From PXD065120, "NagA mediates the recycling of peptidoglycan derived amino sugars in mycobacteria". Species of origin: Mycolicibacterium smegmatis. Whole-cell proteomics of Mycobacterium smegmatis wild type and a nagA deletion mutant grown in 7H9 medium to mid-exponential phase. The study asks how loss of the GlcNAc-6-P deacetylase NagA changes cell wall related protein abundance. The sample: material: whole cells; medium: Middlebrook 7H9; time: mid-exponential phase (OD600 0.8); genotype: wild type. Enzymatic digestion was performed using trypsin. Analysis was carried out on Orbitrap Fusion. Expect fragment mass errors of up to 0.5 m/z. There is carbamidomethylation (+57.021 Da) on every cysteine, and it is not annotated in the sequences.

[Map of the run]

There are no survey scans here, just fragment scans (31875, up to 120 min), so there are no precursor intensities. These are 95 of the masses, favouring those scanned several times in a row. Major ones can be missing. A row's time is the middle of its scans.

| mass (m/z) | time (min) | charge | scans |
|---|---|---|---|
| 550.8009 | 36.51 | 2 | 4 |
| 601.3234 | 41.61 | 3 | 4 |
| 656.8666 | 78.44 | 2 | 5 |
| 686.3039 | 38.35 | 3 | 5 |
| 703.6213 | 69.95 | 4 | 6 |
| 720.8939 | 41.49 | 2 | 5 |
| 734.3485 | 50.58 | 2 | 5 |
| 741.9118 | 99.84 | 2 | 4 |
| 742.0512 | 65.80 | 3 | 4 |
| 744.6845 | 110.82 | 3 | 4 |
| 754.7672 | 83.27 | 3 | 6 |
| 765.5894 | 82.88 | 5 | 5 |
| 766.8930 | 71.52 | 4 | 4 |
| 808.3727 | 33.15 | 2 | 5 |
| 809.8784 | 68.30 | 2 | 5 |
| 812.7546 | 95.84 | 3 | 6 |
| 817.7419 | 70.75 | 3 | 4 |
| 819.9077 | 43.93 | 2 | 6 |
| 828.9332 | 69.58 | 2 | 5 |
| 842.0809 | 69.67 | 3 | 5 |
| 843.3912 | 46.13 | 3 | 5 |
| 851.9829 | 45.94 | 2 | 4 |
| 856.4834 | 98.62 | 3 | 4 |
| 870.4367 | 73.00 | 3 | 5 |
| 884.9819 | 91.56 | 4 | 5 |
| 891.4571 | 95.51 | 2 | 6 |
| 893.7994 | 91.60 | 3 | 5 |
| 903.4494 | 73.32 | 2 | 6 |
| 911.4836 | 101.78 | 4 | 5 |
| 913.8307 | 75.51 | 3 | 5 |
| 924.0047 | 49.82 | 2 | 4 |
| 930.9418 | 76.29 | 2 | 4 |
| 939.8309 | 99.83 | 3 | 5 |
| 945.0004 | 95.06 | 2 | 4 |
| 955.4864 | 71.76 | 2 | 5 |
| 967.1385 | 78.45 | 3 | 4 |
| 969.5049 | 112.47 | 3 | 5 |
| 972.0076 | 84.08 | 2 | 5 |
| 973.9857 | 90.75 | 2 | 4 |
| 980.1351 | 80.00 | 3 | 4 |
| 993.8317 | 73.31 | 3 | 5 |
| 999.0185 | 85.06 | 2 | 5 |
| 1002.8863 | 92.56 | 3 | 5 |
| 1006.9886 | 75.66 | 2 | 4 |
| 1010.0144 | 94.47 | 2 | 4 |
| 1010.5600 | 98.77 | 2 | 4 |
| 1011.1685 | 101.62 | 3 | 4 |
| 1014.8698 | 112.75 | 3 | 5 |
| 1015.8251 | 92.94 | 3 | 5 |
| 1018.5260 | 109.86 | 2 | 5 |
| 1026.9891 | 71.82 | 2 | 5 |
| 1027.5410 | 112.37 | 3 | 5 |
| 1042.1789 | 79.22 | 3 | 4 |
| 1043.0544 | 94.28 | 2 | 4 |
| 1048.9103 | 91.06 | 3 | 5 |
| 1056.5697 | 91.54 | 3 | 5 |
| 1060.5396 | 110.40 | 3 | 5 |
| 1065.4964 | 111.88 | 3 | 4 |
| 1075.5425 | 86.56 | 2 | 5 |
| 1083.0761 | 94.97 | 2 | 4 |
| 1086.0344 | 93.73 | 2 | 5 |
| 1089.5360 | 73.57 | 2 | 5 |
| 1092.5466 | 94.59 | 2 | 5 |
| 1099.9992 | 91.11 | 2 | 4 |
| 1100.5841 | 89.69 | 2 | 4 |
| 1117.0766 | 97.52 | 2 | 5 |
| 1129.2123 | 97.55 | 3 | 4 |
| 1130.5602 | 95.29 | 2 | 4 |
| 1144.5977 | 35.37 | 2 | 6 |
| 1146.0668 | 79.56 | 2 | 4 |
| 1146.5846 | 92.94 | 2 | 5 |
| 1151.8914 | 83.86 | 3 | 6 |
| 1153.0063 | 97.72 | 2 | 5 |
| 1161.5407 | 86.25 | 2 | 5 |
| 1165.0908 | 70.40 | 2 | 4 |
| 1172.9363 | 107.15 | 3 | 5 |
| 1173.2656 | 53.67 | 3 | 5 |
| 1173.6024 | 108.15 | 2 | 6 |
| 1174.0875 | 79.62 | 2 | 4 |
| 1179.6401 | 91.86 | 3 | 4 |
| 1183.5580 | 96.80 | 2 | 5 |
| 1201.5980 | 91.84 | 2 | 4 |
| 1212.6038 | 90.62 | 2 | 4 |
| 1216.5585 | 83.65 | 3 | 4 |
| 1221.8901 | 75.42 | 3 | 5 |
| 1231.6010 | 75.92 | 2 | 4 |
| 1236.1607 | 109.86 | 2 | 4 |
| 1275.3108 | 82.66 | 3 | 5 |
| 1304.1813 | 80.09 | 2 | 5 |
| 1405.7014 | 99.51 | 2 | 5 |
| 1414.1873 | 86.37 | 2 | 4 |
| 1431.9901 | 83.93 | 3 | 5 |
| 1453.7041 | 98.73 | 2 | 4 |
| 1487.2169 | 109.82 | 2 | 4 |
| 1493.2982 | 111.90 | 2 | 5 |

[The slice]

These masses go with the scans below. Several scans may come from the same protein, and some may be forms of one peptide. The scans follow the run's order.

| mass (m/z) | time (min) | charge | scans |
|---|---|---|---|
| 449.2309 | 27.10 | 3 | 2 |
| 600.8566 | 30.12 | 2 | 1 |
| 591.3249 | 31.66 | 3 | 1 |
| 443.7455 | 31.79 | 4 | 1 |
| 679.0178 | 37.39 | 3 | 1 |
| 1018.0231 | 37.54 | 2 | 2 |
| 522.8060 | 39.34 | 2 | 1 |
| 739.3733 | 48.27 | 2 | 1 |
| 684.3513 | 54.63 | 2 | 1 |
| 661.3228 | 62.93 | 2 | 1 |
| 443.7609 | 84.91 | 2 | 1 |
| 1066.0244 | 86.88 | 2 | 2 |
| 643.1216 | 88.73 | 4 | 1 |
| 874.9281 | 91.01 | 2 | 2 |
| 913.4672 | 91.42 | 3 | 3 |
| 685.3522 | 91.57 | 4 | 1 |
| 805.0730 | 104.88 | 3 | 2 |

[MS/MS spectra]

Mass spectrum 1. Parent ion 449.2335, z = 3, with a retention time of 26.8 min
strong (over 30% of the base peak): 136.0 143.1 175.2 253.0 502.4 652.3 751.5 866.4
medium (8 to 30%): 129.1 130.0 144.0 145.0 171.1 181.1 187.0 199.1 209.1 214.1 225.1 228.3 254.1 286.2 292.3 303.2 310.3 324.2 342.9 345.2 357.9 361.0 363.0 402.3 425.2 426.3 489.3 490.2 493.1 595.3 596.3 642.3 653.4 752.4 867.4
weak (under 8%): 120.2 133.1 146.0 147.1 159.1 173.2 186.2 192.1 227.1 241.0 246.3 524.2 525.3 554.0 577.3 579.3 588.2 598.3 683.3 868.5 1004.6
Ranking: {"AVTAHDVYSVQR": 0.99}
Source protein: D-erythrulose-4-phosphate isomerase 2 (derI2, A0R757)
Interpreted peaks: a2 = 143.1; y8 2+ = 502.4; y7 = 866.4; y5 = 652.3; y6 = 751.5; immonium Y = 136.0; y1 = 175.2; y4 = 489.3; y7 isotope = 867.4; b2 = 171.1; y3 = 402.3; y6 isotope = 752.4; y2 = 303.2; y5 isotope = 653.4; y2-NH3 = 286.2; y4 isotope = 490.2; b6 = 595.3; y10 2+ = 588.2; y10-H2O 2+ = 579.3

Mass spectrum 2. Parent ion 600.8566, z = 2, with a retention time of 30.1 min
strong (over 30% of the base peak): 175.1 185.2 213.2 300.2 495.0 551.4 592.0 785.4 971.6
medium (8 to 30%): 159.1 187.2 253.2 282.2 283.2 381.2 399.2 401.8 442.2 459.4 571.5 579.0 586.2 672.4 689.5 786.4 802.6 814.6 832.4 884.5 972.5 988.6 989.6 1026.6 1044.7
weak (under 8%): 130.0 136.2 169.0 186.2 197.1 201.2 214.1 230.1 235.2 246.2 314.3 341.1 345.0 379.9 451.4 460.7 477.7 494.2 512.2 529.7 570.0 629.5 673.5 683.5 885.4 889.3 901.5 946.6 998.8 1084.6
Ranking: {"VISVLTEQRR": 0.99}
Source protein: Indole-3-glycerol phosphate synthase (trpC, A0QX95)
Interpreted peaks: a2 = 185.2; y8-NH3 = 971.6; precursor-H2O 2+ = 592.0; y9 2+ = 551.4; b2 = 213.2; b3 = 300.2; y1 = 175.1; y8 2+ = 495.0; b3-H2O = 282.2; y5-NH3 = 672.4; y8-NH3 isotope = 972.5; y8 = 988.6; y3 = 459.4; y5 = 689.5; b4-H2O = 381.2; y6 = 802.6; y3-NH3 or y7-H2O 2+ = 442.2; b4 = 399.2; y8 isotope = 989.6; y6 2+ = 401.8; y7-NH3 = 884.5; b9 = 1026.6; y7 2+ = 451.4; y5-NH3 isotope = 673.5; y7 = 901.5; y9-NH3 = 1084.6; y7-NH3 isotope = 885.4; y2-NH3 = 314.3

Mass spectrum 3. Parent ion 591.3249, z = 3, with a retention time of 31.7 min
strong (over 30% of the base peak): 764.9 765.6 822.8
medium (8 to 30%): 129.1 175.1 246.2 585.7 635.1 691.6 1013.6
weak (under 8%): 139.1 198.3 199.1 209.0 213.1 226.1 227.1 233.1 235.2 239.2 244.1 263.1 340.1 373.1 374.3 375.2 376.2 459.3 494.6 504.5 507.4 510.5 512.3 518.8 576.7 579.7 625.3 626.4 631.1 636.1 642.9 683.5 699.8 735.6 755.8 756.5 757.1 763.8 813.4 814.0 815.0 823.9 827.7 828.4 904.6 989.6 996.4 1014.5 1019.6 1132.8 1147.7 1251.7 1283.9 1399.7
Ranking: {"KDFIVRPYQIHEAR": 0.99}
Source protein: Indole-3-glycerol phosphate synthase (trpC, A0QX95)
Interpreted peaks: y13 2+ = 822.8; y12 2+ = 764.9; y2 = 246.2; y10 2+ = 635.1; y11 2+ = 691.6; y8 = 1013.6; y1 = 175.1; b2-H2O = 226.1; y4 = 512.3; b2 = 244.1; b10 2+ = 631.1; y5 = 625.3; y8 isotope = 1014.5; y3 = 375.2; b3-H2O = 373.1; b8 = 1019.6; y10-NH3 = 1251.7; b9 = 1147.7

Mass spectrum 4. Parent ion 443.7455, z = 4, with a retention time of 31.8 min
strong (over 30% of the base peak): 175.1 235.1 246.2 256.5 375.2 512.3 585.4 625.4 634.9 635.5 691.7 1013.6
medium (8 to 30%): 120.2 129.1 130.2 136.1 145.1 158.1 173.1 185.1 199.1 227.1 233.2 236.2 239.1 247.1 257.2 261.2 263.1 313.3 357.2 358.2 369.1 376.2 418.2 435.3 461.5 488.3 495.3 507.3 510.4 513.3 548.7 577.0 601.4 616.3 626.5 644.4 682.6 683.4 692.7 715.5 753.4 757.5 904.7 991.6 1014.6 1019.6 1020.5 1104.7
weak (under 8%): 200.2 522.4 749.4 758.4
The same neutral mass as scan 3, at another charge and at about the same time. The peaks in common include that scan's y1, y2, y3, y4, y5, y8, y10 2+ and y11 2+.
Ranking: {"KDFIVRPYQIHEAR": 0.99}
Source protein: Indole-3-glycerol phosphate synthase (trpC, A0QX95)
Interpreted peaks: y11 2+ = 691.7; y2 = 246.2; y4 = 512.3; y3 = 375.2; y10 2+ = 634.9; y1 = 175.1; y9 2+ = 585.4; y8 = 1013.6; y5 = 625.4; b8 2+ or y12 3+ = 510.4; y4 isotope = 513.3; y1-NH3 = 158.1; immonium F = 120.2; y3 isotope = 376.2; b2-NH3 = 227.1; b8 = 1019.6; y8 isotope = 1014.6; immonium Y = 136.1; y5 2+ = 313.3; y8 2+ = 507.3; y3-H2O = 357.2; b8 isotope = 1020.5; y6 = 753.4

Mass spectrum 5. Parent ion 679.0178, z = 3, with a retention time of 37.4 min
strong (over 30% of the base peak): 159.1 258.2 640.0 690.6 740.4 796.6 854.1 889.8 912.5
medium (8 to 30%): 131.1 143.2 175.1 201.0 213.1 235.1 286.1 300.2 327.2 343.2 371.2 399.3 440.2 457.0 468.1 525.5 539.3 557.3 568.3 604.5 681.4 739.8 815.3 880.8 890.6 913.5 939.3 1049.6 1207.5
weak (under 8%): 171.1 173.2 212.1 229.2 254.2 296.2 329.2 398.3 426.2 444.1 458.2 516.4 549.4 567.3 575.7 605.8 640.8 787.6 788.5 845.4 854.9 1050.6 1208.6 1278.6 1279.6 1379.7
Ranking: {"SAVADLVTAGTHPSCPKPAR": 0.99}
Source protein: Indole-3-glycerol phosphate synthase (trpC, A0QX95)
Interpreted peaks: y8 = 912.5; y13 2+ = 690.6; y17 2+ = 889.8; y12 2+ = 640.0; y16 2+ = 854.1; b2 = 159.1; b3 = 258.2; y15 2+ = 796.6; y8 isotope = 913.5; y11 2+ = 604.5; a2 = 131.1; y14 2+ = 739.8; y18 2+ = 939.3; y9 = 1049.6; y9 2+ or y15-H2O 3+ = 525.5; y11 = 1207.5; y8 2+ = 457.0; y3 = 343.2; b6-H2O = 539.3; y7 = 815.3; y1 = 175.1; y5 = 568.3; b6 = 557.3; y13-H2O 2+ = 681.4; b4 = 329.2; y10 2+ = 575.7; y2-NH3 = 229.2; y13 = 1379.7; y12 = 1278.6; y11 isotope = 1208.6; b5 = 444.1; y12 isotope = 1279.6; b5-H2O = 426.2; y9 isotope = 1050.6; y15-H2O 2+ = 787.6

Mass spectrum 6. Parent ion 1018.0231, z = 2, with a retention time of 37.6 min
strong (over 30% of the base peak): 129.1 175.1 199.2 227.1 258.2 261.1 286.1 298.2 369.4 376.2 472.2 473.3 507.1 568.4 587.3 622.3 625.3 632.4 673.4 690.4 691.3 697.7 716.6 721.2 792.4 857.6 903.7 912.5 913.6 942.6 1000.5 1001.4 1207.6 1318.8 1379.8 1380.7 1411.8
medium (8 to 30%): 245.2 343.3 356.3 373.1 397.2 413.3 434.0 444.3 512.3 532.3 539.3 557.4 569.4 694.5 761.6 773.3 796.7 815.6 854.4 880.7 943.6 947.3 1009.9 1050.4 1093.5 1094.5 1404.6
Same neutral mass as scan 5, in a different charge state and at about the same time. The peaks in common include scan 5's y5, y7, y8, y11, y13, y13 2+, y15 2+ and y16 2+.
Ranking: {"SAVADLVTAGTHPSCPKPAR": 0.99}
Source protein: Indole-3-glycerol phosphate synthase (trpC, A0QX95)
Interpreted peaks: y8 = 912.5; y1 = 175.1; b3 = 258.2; y8 isotope = 913.6; y13 = 1379.8; y11 = 1207.6; y13 isotope = 1380.7; y13 2+ = 690.4; y5 = 568.4; y17-H2O 2+ = 880.7; b6 = 557.4; b5 = 444.3; y3 = 343.3; y16 2+ = 854.4; y15 2+ = 796.7; y7 = 815.6; b6-H2O = 539.3

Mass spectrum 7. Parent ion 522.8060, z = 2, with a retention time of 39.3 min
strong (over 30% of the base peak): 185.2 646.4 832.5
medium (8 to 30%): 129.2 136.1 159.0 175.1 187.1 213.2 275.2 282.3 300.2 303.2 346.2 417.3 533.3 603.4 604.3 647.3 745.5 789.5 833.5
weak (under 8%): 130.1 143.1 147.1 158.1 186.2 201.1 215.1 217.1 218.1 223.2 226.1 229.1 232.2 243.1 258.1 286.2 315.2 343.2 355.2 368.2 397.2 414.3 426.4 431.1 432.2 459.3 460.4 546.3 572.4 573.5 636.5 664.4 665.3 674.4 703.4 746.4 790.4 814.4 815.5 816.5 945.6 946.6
Against scan 2, the neutral mass is about 156.10 Da lighter. The peaks in common include scan 2's b2, b3 and y1. Moved by the same mass: scan 2's y3 to 303.2 (y2 here), y5 to 533.3 (y4 here), y6 to 646.4 (y5 here), y7 to 745.5 (y6 here), y8 to 832.5 (y7 here).
Ranking: {"VISVLTEQR": 0.99}
Source protein: Indole-3-glycerol phosphate synthase (trpC, A0QX95)
Interpreted peaks: y7 = 832.5; a2 = 185.2; y5 = 646.4; y7 isotope = 833.5; y4 = 533.3; b2 = 213.2; b3-H2O = 282.3; y1 = 175.1; y2 = 303.2; y6 = 745.5; b3 = 300.2; y5 isotope = 647.3; y2-NH3 = 286.2; y8 = 945.6; y7-NH3 = 815.5; y7-H2O = 814.4; y3-H2O = 414.3; y8 isotope = 946.6; y1-NH3 = 158.1; y6 isotope = 746.4

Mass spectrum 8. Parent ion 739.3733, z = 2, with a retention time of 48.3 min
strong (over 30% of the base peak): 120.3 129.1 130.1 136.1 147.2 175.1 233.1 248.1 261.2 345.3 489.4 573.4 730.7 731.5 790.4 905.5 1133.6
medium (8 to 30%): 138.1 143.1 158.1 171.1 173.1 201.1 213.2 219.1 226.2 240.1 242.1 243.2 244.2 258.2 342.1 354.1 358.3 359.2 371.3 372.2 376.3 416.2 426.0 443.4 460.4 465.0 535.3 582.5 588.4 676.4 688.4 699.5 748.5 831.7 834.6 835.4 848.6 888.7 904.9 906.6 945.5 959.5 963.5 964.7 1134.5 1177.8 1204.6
Ranking: {"RFNGSLDDLDAVR": 0.99}
Source protein: Indole-3-glycerol phosphate synthase (trpC, A0QX95)
Interpreted peaks: precursor-H2O 2+ = 730.7; y1 = 175.1; y3 = 345.3; a1 = 129.1; b10 = 1133.6; b8 = 905.5; y5 = 573.4; immonium F = 120.3; b7 = 790.4; y6 = 688.4; b10 isotope = 1134.5; b8 isotope = 906.6; y4-NH3 = 443.4; b11 = 1204.6; y4 = 460.4

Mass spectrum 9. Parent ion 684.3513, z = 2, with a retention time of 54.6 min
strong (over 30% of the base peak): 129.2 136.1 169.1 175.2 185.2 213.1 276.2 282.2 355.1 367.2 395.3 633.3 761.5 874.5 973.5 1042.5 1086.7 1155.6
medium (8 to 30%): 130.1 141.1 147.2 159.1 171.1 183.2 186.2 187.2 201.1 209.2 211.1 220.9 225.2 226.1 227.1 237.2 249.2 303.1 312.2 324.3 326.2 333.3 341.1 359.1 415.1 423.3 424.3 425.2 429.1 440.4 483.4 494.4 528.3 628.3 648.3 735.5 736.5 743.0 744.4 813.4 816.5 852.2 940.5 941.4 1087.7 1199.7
Ranking: {"IVIGGDNAGFNYK": 0.99}
Source protein: D-erythrulose-4-phosphate isomerase 2 (derI2, A0R757)
Interpreted peaks: a2 = 185.2; b2 = 213.1; y10 = 1042.5; y1-H2O = 129.2; immonium Y = 136.1; y11 = 1155.6; y5 = 628.3; y1 = 147.2; b5 = 440.4; y7 = 813.4; b3 = 326.2

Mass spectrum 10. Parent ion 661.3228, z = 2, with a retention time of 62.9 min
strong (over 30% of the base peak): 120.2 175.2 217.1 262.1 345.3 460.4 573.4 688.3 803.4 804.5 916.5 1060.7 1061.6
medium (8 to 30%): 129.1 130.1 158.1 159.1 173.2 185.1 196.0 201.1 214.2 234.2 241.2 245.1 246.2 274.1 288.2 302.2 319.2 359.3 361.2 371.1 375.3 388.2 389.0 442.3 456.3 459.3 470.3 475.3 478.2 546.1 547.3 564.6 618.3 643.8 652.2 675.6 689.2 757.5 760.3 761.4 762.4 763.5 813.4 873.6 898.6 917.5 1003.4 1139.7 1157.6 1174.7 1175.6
Against scan 8, the neutral mass is about 156.10 Da lighter. Shared peaks include that scan's y1, y3, y4, y5 and y6.
Ranking: {"FNGSLDDLDAVR": 0.99}
Source protein: Indole-3-glycerol phosphate synthase (trpC, A0QX95)
Interpreted peaks: y7 = 803.4; y10 = 1060.7; y3 = 345.3; y1 = 175.2; y6 = 688.3; y8 = 916.5; y5 = 573.4; b2 = 262.1; y7 isotope = 804.5; y10 isotope = 1061.6; y4 = 460.4; a2 = 234.2; y9 = 1003.4; b3 = 319.2; y6 isotope = 689.2; y8 isotope = 917.5; b3-NH3 = 302.2; b2-NH3 = 245.1; y11 = 1174.7; y2 = 274.1; y11 isotope = 1175.6; y4-H2O = 442.3; b4-H2O = 388.2; precursor-H2O 2+ = 652.2

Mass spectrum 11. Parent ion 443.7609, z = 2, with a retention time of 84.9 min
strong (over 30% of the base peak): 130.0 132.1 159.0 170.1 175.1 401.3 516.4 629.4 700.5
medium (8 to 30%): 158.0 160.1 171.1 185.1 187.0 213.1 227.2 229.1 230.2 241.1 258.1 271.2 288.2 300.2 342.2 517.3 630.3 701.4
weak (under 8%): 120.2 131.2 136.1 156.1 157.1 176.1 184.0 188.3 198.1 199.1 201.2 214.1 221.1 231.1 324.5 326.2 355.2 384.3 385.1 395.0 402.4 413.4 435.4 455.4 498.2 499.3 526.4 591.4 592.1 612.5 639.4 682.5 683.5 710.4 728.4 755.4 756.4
Ranking: {"WALDLLR": 0.99}
Source protein: Metallophosphoesterase (MSMEI_2584, I7G0F5)
Interpreted peaks: y6 = 700.5; y3 = 401.3; y5 = 629.4; y1 = 175.1; y4 = 516.4; y1-NH3 = 158.0; a2 = 230.2; b2-NH3 = 241.1; y6 isotope = 701.4; y2-NH3 = 271.2; y5 isotope = 630.3; b2 = 258.1; y2 = 288.2; y4 isotope = 517.3; y1-H2O = 157.1; y3-NH3 = 384.3; y4-NH3 = 499.3; y3 isotope = 402.4; y6-NH3 = 683.5; y5-NH3 = 612.5; y6-H2O = 682.5

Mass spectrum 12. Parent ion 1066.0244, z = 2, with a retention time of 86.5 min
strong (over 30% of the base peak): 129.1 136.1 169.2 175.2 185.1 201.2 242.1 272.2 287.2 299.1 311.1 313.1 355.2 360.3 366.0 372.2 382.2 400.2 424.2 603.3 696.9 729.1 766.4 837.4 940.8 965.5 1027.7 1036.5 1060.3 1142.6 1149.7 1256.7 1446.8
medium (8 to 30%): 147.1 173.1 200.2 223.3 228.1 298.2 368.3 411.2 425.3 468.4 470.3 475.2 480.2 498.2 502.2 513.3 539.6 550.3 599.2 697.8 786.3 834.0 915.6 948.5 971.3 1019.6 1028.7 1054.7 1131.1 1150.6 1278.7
Ranking: {"GALASIGDPAELAQAYQDGGAR": 0.99}
Source protein: Indole-3-glycerol phosphate synthase (trpC, A0QX95)
Interpreted peaks: y4 = 360.3; b3 = 242.1; y10 = 1036.5; y8 = 837.4; immonium Y = 136.1; b5 = 400.2; y14 = 1446.8; y1 = 175.2; y11 = 1149.7; y9 = 965.5; b2 = 129.1; b4 = 313.1; b5-H2O = 382.2; y6 = 603.3; y7 = 766.4; a5 = 372.2; y12 = 1278.7; y5 = 475.2; y11 isotope = 1150.6; y9-NH3 = 948.5; y2-H2O = 228.1; b6 = 513.3

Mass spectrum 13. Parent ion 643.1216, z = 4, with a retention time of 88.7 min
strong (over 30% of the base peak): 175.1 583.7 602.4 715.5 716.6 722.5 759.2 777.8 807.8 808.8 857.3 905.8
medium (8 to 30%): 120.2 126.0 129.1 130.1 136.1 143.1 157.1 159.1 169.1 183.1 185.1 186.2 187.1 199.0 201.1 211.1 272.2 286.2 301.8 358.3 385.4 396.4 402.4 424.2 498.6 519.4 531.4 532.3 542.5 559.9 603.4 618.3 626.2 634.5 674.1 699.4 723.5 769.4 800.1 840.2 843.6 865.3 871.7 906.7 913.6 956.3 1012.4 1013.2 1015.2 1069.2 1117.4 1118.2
Ranking: {"AAPPPLNVMAALREPGIGVIAEVKR": 0.99}
Source protein: Indole-3-glycerol phosphate synthase (trpC, A0QX95)
Interpreted peaks: y22 3+ = 777.8; y1 = 175.1; y5 = 602.4; y17 2+ = 905.8; y6 = 715.5; y4 = 531.4; y5 2+ = 301.8; y5 isotope = 603.4; y21 2+ = 1117.4; y6 2+ = 358.3; y3 = 402.4; b2 = 143.1; y19 2+ = 1012.4; a6 = 519.4; y16 2+ = 840.2; y8 = 871.7; y4 isotope = 532.3; y2-NH3 = 286.2; y12 2+ = 634.5

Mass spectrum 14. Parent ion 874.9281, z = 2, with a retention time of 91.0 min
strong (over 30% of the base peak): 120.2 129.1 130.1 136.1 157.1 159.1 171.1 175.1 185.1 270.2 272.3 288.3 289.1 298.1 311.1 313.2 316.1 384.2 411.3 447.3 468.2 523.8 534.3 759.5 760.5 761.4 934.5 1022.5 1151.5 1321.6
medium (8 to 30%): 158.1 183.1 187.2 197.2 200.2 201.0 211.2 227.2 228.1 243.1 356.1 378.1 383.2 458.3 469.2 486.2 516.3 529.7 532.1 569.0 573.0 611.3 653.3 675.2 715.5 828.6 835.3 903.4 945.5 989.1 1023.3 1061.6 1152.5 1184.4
Ranking: {"EWLGLEFDPQSASAAK": 0.90}
Source protein: D-erythrulose-4-phosphate isomerase 2 (derI2, A0R757)
Interpreted peaks: y8 = 759.5; a2 = 288.3; b2 = 316.1; b2-H2O = 298.1; b4-H2O = 468.2; b3-H2O = 411.3; y6 = 534.3; y1-H2O = 129.1; immonium F = 120.2; immonium W = 159.1; y5 = 447.3; y2-H2O = 200.2; b4-H2O isotope = 469.2; y6-H2O = 516.3; b4 = 486.2; a4 = 458.3

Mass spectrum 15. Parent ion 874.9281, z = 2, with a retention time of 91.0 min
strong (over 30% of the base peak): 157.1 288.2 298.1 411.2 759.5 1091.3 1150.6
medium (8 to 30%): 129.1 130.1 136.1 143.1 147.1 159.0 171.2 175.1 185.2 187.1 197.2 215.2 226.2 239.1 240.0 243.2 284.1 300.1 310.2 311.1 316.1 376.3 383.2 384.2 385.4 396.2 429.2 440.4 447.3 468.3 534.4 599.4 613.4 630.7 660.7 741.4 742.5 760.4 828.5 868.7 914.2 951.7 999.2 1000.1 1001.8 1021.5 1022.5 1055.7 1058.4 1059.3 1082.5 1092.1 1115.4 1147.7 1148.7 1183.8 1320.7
The same precursor as scan 14 and at about the same time. Shared peaks include scan 14's b2, y5, y6 and y8.
Ranking: {"EWLGLEFDPQSASAAK": 0.99}
Source protein: D-erythrulose-4-phosphate isomerase 2 (derI2, A0R757)
Interpreted peaks: y8 = 759.5; a2 = 288.2; b2-H2O = 298.1; b3-H2O = 411.2; y11 = 1150.6; y10 = 1021.5; b2 = 316.1; b4-H2O = 468.3; y6 = 534.4; y8 isotope = 760.4; y13 = 1320.7; y4 = 376.3; y1-H2O = 129.1; y5 = 447.3; y10 isotope = 1022.5; immonium W = 159.0; b3 = 429.2; y1 = 147.1; b5 = 599.4

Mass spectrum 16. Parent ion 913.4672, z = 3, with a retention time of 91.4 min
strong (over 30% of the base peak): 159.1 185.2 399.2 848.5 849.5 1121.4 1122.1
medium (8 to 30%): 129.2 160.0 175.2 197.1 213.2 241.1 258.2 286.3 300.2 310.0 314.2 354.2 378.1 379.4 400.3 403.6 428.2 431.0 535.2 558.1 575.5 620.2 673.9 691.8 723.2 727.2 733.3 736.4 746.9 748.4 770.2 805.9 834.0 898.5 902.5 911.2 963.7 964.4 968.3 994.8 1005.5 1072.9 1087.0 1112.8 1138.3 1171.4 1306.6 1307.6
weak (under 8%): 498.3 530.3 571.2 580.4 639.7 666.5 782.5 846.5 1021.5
Ranking: {"VIWVPGNHELWTTNKDPMQIFGR": 0.99}
Source protein: Metallophosphoesterase (MSMEI_2584, I7G0F5)
Interpreted peaks: y19 2+ = 1121.4; immonium W = 159.1; y7 = 848.5; b3 = 399.2; a2 = 185.2; b2 = 213.2; y1 = 175.2; y6-H2O = 733.3; b3 isotope = 400.3; y5 = 620.2; y3 = 379.4; y11 = 1306.6; b17 2+ = 994.8; y18 2+ = 1072.9; b11 2+ = 666.5; b4 = 498.3

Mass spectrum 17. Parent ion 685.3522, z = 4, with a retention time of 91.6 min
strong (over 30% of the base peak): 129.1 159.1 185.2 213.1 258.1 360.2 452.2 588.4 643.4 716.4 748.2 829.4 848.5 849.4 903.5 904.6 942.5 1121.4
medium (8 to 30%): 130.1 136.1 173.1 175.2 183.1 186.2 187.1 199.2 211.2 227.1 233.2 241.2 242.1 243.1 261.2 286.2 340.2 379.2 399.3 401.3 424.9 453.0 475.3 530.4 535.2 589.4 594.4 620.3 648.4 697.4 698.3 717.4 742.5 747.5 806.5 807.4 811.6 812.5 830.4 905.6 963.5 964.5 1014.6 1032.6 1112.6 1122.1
The same neutral mass as scan 16, in a different charge state and at about the same time. The peaks in common include scan 16's b2, b3, y1, y3, y5, y7 and y19 2+.
Ranking: {"VIWVPGNHELWTTNKDPMQIFGR": 0.90}
Source protein: Metallophosphoesterase (MSMEI_2584, I7G0F5)
Interpreted peaks: a2 = 185.2; y7 = 848.5; b8 = 903.5; immonium W = 159.1; y7 isotope = 849.4; y19 2+ = 1121.4; b2 = 213.1; b8 2+ = 452.2; y8 = 963.5; y1 = 175.2; b3 = 399.3; b9 = 1032.6; y8 isotope = 964.5; y4-NH3 = 475.3; y5 = 620.3; b9-H2O = 1014.6; y7 2+ = 424.9; y3 = 379.2

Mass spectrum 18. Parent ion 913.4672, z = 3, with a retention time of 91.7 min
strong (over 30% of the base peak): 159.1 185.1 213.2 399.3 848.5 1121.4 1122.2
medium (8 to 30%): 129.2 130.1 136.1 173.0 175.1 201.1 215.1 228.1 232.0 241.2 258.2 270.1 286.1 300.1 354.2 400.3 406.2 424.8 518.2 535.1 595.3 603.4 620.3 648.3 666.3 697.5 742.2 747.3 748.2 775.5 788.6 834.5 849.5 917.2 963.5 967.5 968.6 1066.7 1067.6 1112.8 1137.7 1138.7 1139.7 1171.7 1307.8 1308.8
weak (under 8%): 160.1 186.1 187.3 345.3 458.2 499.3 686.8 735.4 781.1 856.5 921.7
Same precursor as scan 16 and at about the same time. Recurring here: scan 16's b2, b3, b11 2+, y1, y5, y7 and y19 2+.
Ranking: {"VIWVPGNHELWTTNKDPMQIFGR": 0.99}
Source protein: Metallophosphoesterase (MSMEI_2584, I7G0F5)
Interpreted peaks: immonium W = 159.1; y19 2+ = 1121.4; y7 = 848.5; a2 = 185.1; b3 = 399.3; b2 = 213.2; y7 isotope = 849.5; y1 = 175.1; y8 = 963.5; b3 isotope = 400.3; b20-H2O 2+ = 1171.7; b5 = 595.3; y7 2+ = 424.8; y2 = 232.0; b11 2+ = 666.3; y2-NH3 = 215.1; y5 = 620.3

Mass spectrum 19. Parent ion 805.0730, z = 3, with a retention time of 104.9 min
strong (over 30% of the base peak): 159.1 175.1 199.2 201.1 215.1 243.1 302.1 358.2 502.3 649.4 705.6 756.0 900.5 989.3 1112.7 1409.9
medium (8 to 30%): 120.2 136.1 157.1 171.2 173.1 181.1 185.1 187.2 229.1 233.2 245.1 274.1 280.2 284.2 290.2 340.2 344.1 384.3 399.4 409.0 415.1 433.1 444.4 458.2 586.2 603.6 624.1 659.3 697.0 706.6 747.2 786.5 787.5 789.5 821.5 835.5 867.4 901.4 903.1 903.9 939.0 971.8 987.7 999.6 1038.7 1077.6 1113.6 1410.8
Ranking: {"LEDLDWMTPTVLVNHFPMVR": 0.99}
Source protein: Metallophosphoesterase (MSMEI_2584, I7G0F5)
Interpreted peaks: b3 = 358.2; y12 2+ = 705.6; a2 = 215.1; y9 = 1112.7; y13 2+ = 756.0; y4 = 502.3; y5 = 649.4; immonium W = 159.1; y1 = 175.1; y7 = 900.5; b2 = 243.1; y12 = 1409.9; y12 isotope = 1410.8; y9 isotope = 1113.6; y6 = 786.5; b3-H2O = 340.2; b5 = 586.2; immonium F = 120.2; y14 2+ = 821.5; y7 isotope = 901.4; y8 = 999.6; y1-H2O = 157.1

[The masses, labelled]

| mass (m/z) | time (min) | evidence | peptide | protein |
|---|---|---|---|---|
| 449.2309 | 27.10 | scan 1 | AVTAHDVYSVQR | derI2 |
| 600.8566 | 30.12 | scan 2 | VISVLTEQRR | trpC |
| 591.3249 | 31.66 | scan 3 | KDFIVRPYQIHEAR | trpC |
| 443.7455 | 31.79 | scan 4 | KDFIVRPYQIHEAR | trpC |
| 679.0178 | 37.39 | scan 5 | SAVADLVTAGTHPSCPKPAR | trpC |
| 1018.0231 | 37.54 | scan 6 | SAVADLVTAGTHPSCPKPAR | trpC |
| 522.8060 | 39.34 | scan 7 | VISVLTEQR | trpC |
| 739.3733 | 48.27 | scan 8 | RFNGSLDDLDAVR | trpC |
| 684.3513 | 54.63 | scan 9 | IVIGGDNAGFNYK | derI2 |
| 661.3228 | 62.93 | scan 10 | FNGSLDDLDAVR | trpC |
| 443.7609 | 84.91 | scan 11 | WALDLLR | Metallophosphoesterase (I7G0F5) |
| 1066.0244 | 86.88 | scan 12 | GALASIGDPAELAQAYQDGGAR | trpC |
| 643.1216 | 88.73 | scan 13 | AAPPPLNVMAALREPGIGVIAEVKR | trpC |
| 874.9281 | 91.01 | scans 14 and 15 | EWLGLEFDPQSASAAK | derI2 |
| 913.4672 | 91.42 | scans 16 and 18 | VIWVPGNHELWTTNKDPMQIFGR | Metallophosphoesterase (I7G0F5) |
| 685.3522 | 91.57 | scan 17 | VIWVPGNHELWTTNKDPMQIFGR | Metallophosphoesterase (I7G0F5) |
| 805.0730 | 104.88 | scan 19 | LEDLDWMTPTVLVNHFPMVR | Metallophosphoesterase (I7G0F5) |

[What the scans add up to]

- Scans 1, 9, 14 and 15: 3 peptides of D-erythrulose-4-phosphate isomerase 2 (derI2, A0R757). These scans cover residues 5-17, 88-99 and 127-142 of its 152 residues.
- Scans 2, 3, 4, 5, 6, 7, 8, 10, 12 and 13: 8 peptides of Indole-3-glycerol phosphate synthase (trpC, A0QX95). These scans cover residues 36-60, 66-109, 119-132 and 253-272 of its 272 residues.
- Scans 11, 16, 17, 18 and 19: 3 peptides of Metallophosphoesterase (MSMEI_2584, I7G0F5). These scans cover residues 58-64, 70-92 and 188-207 of its 321 residues.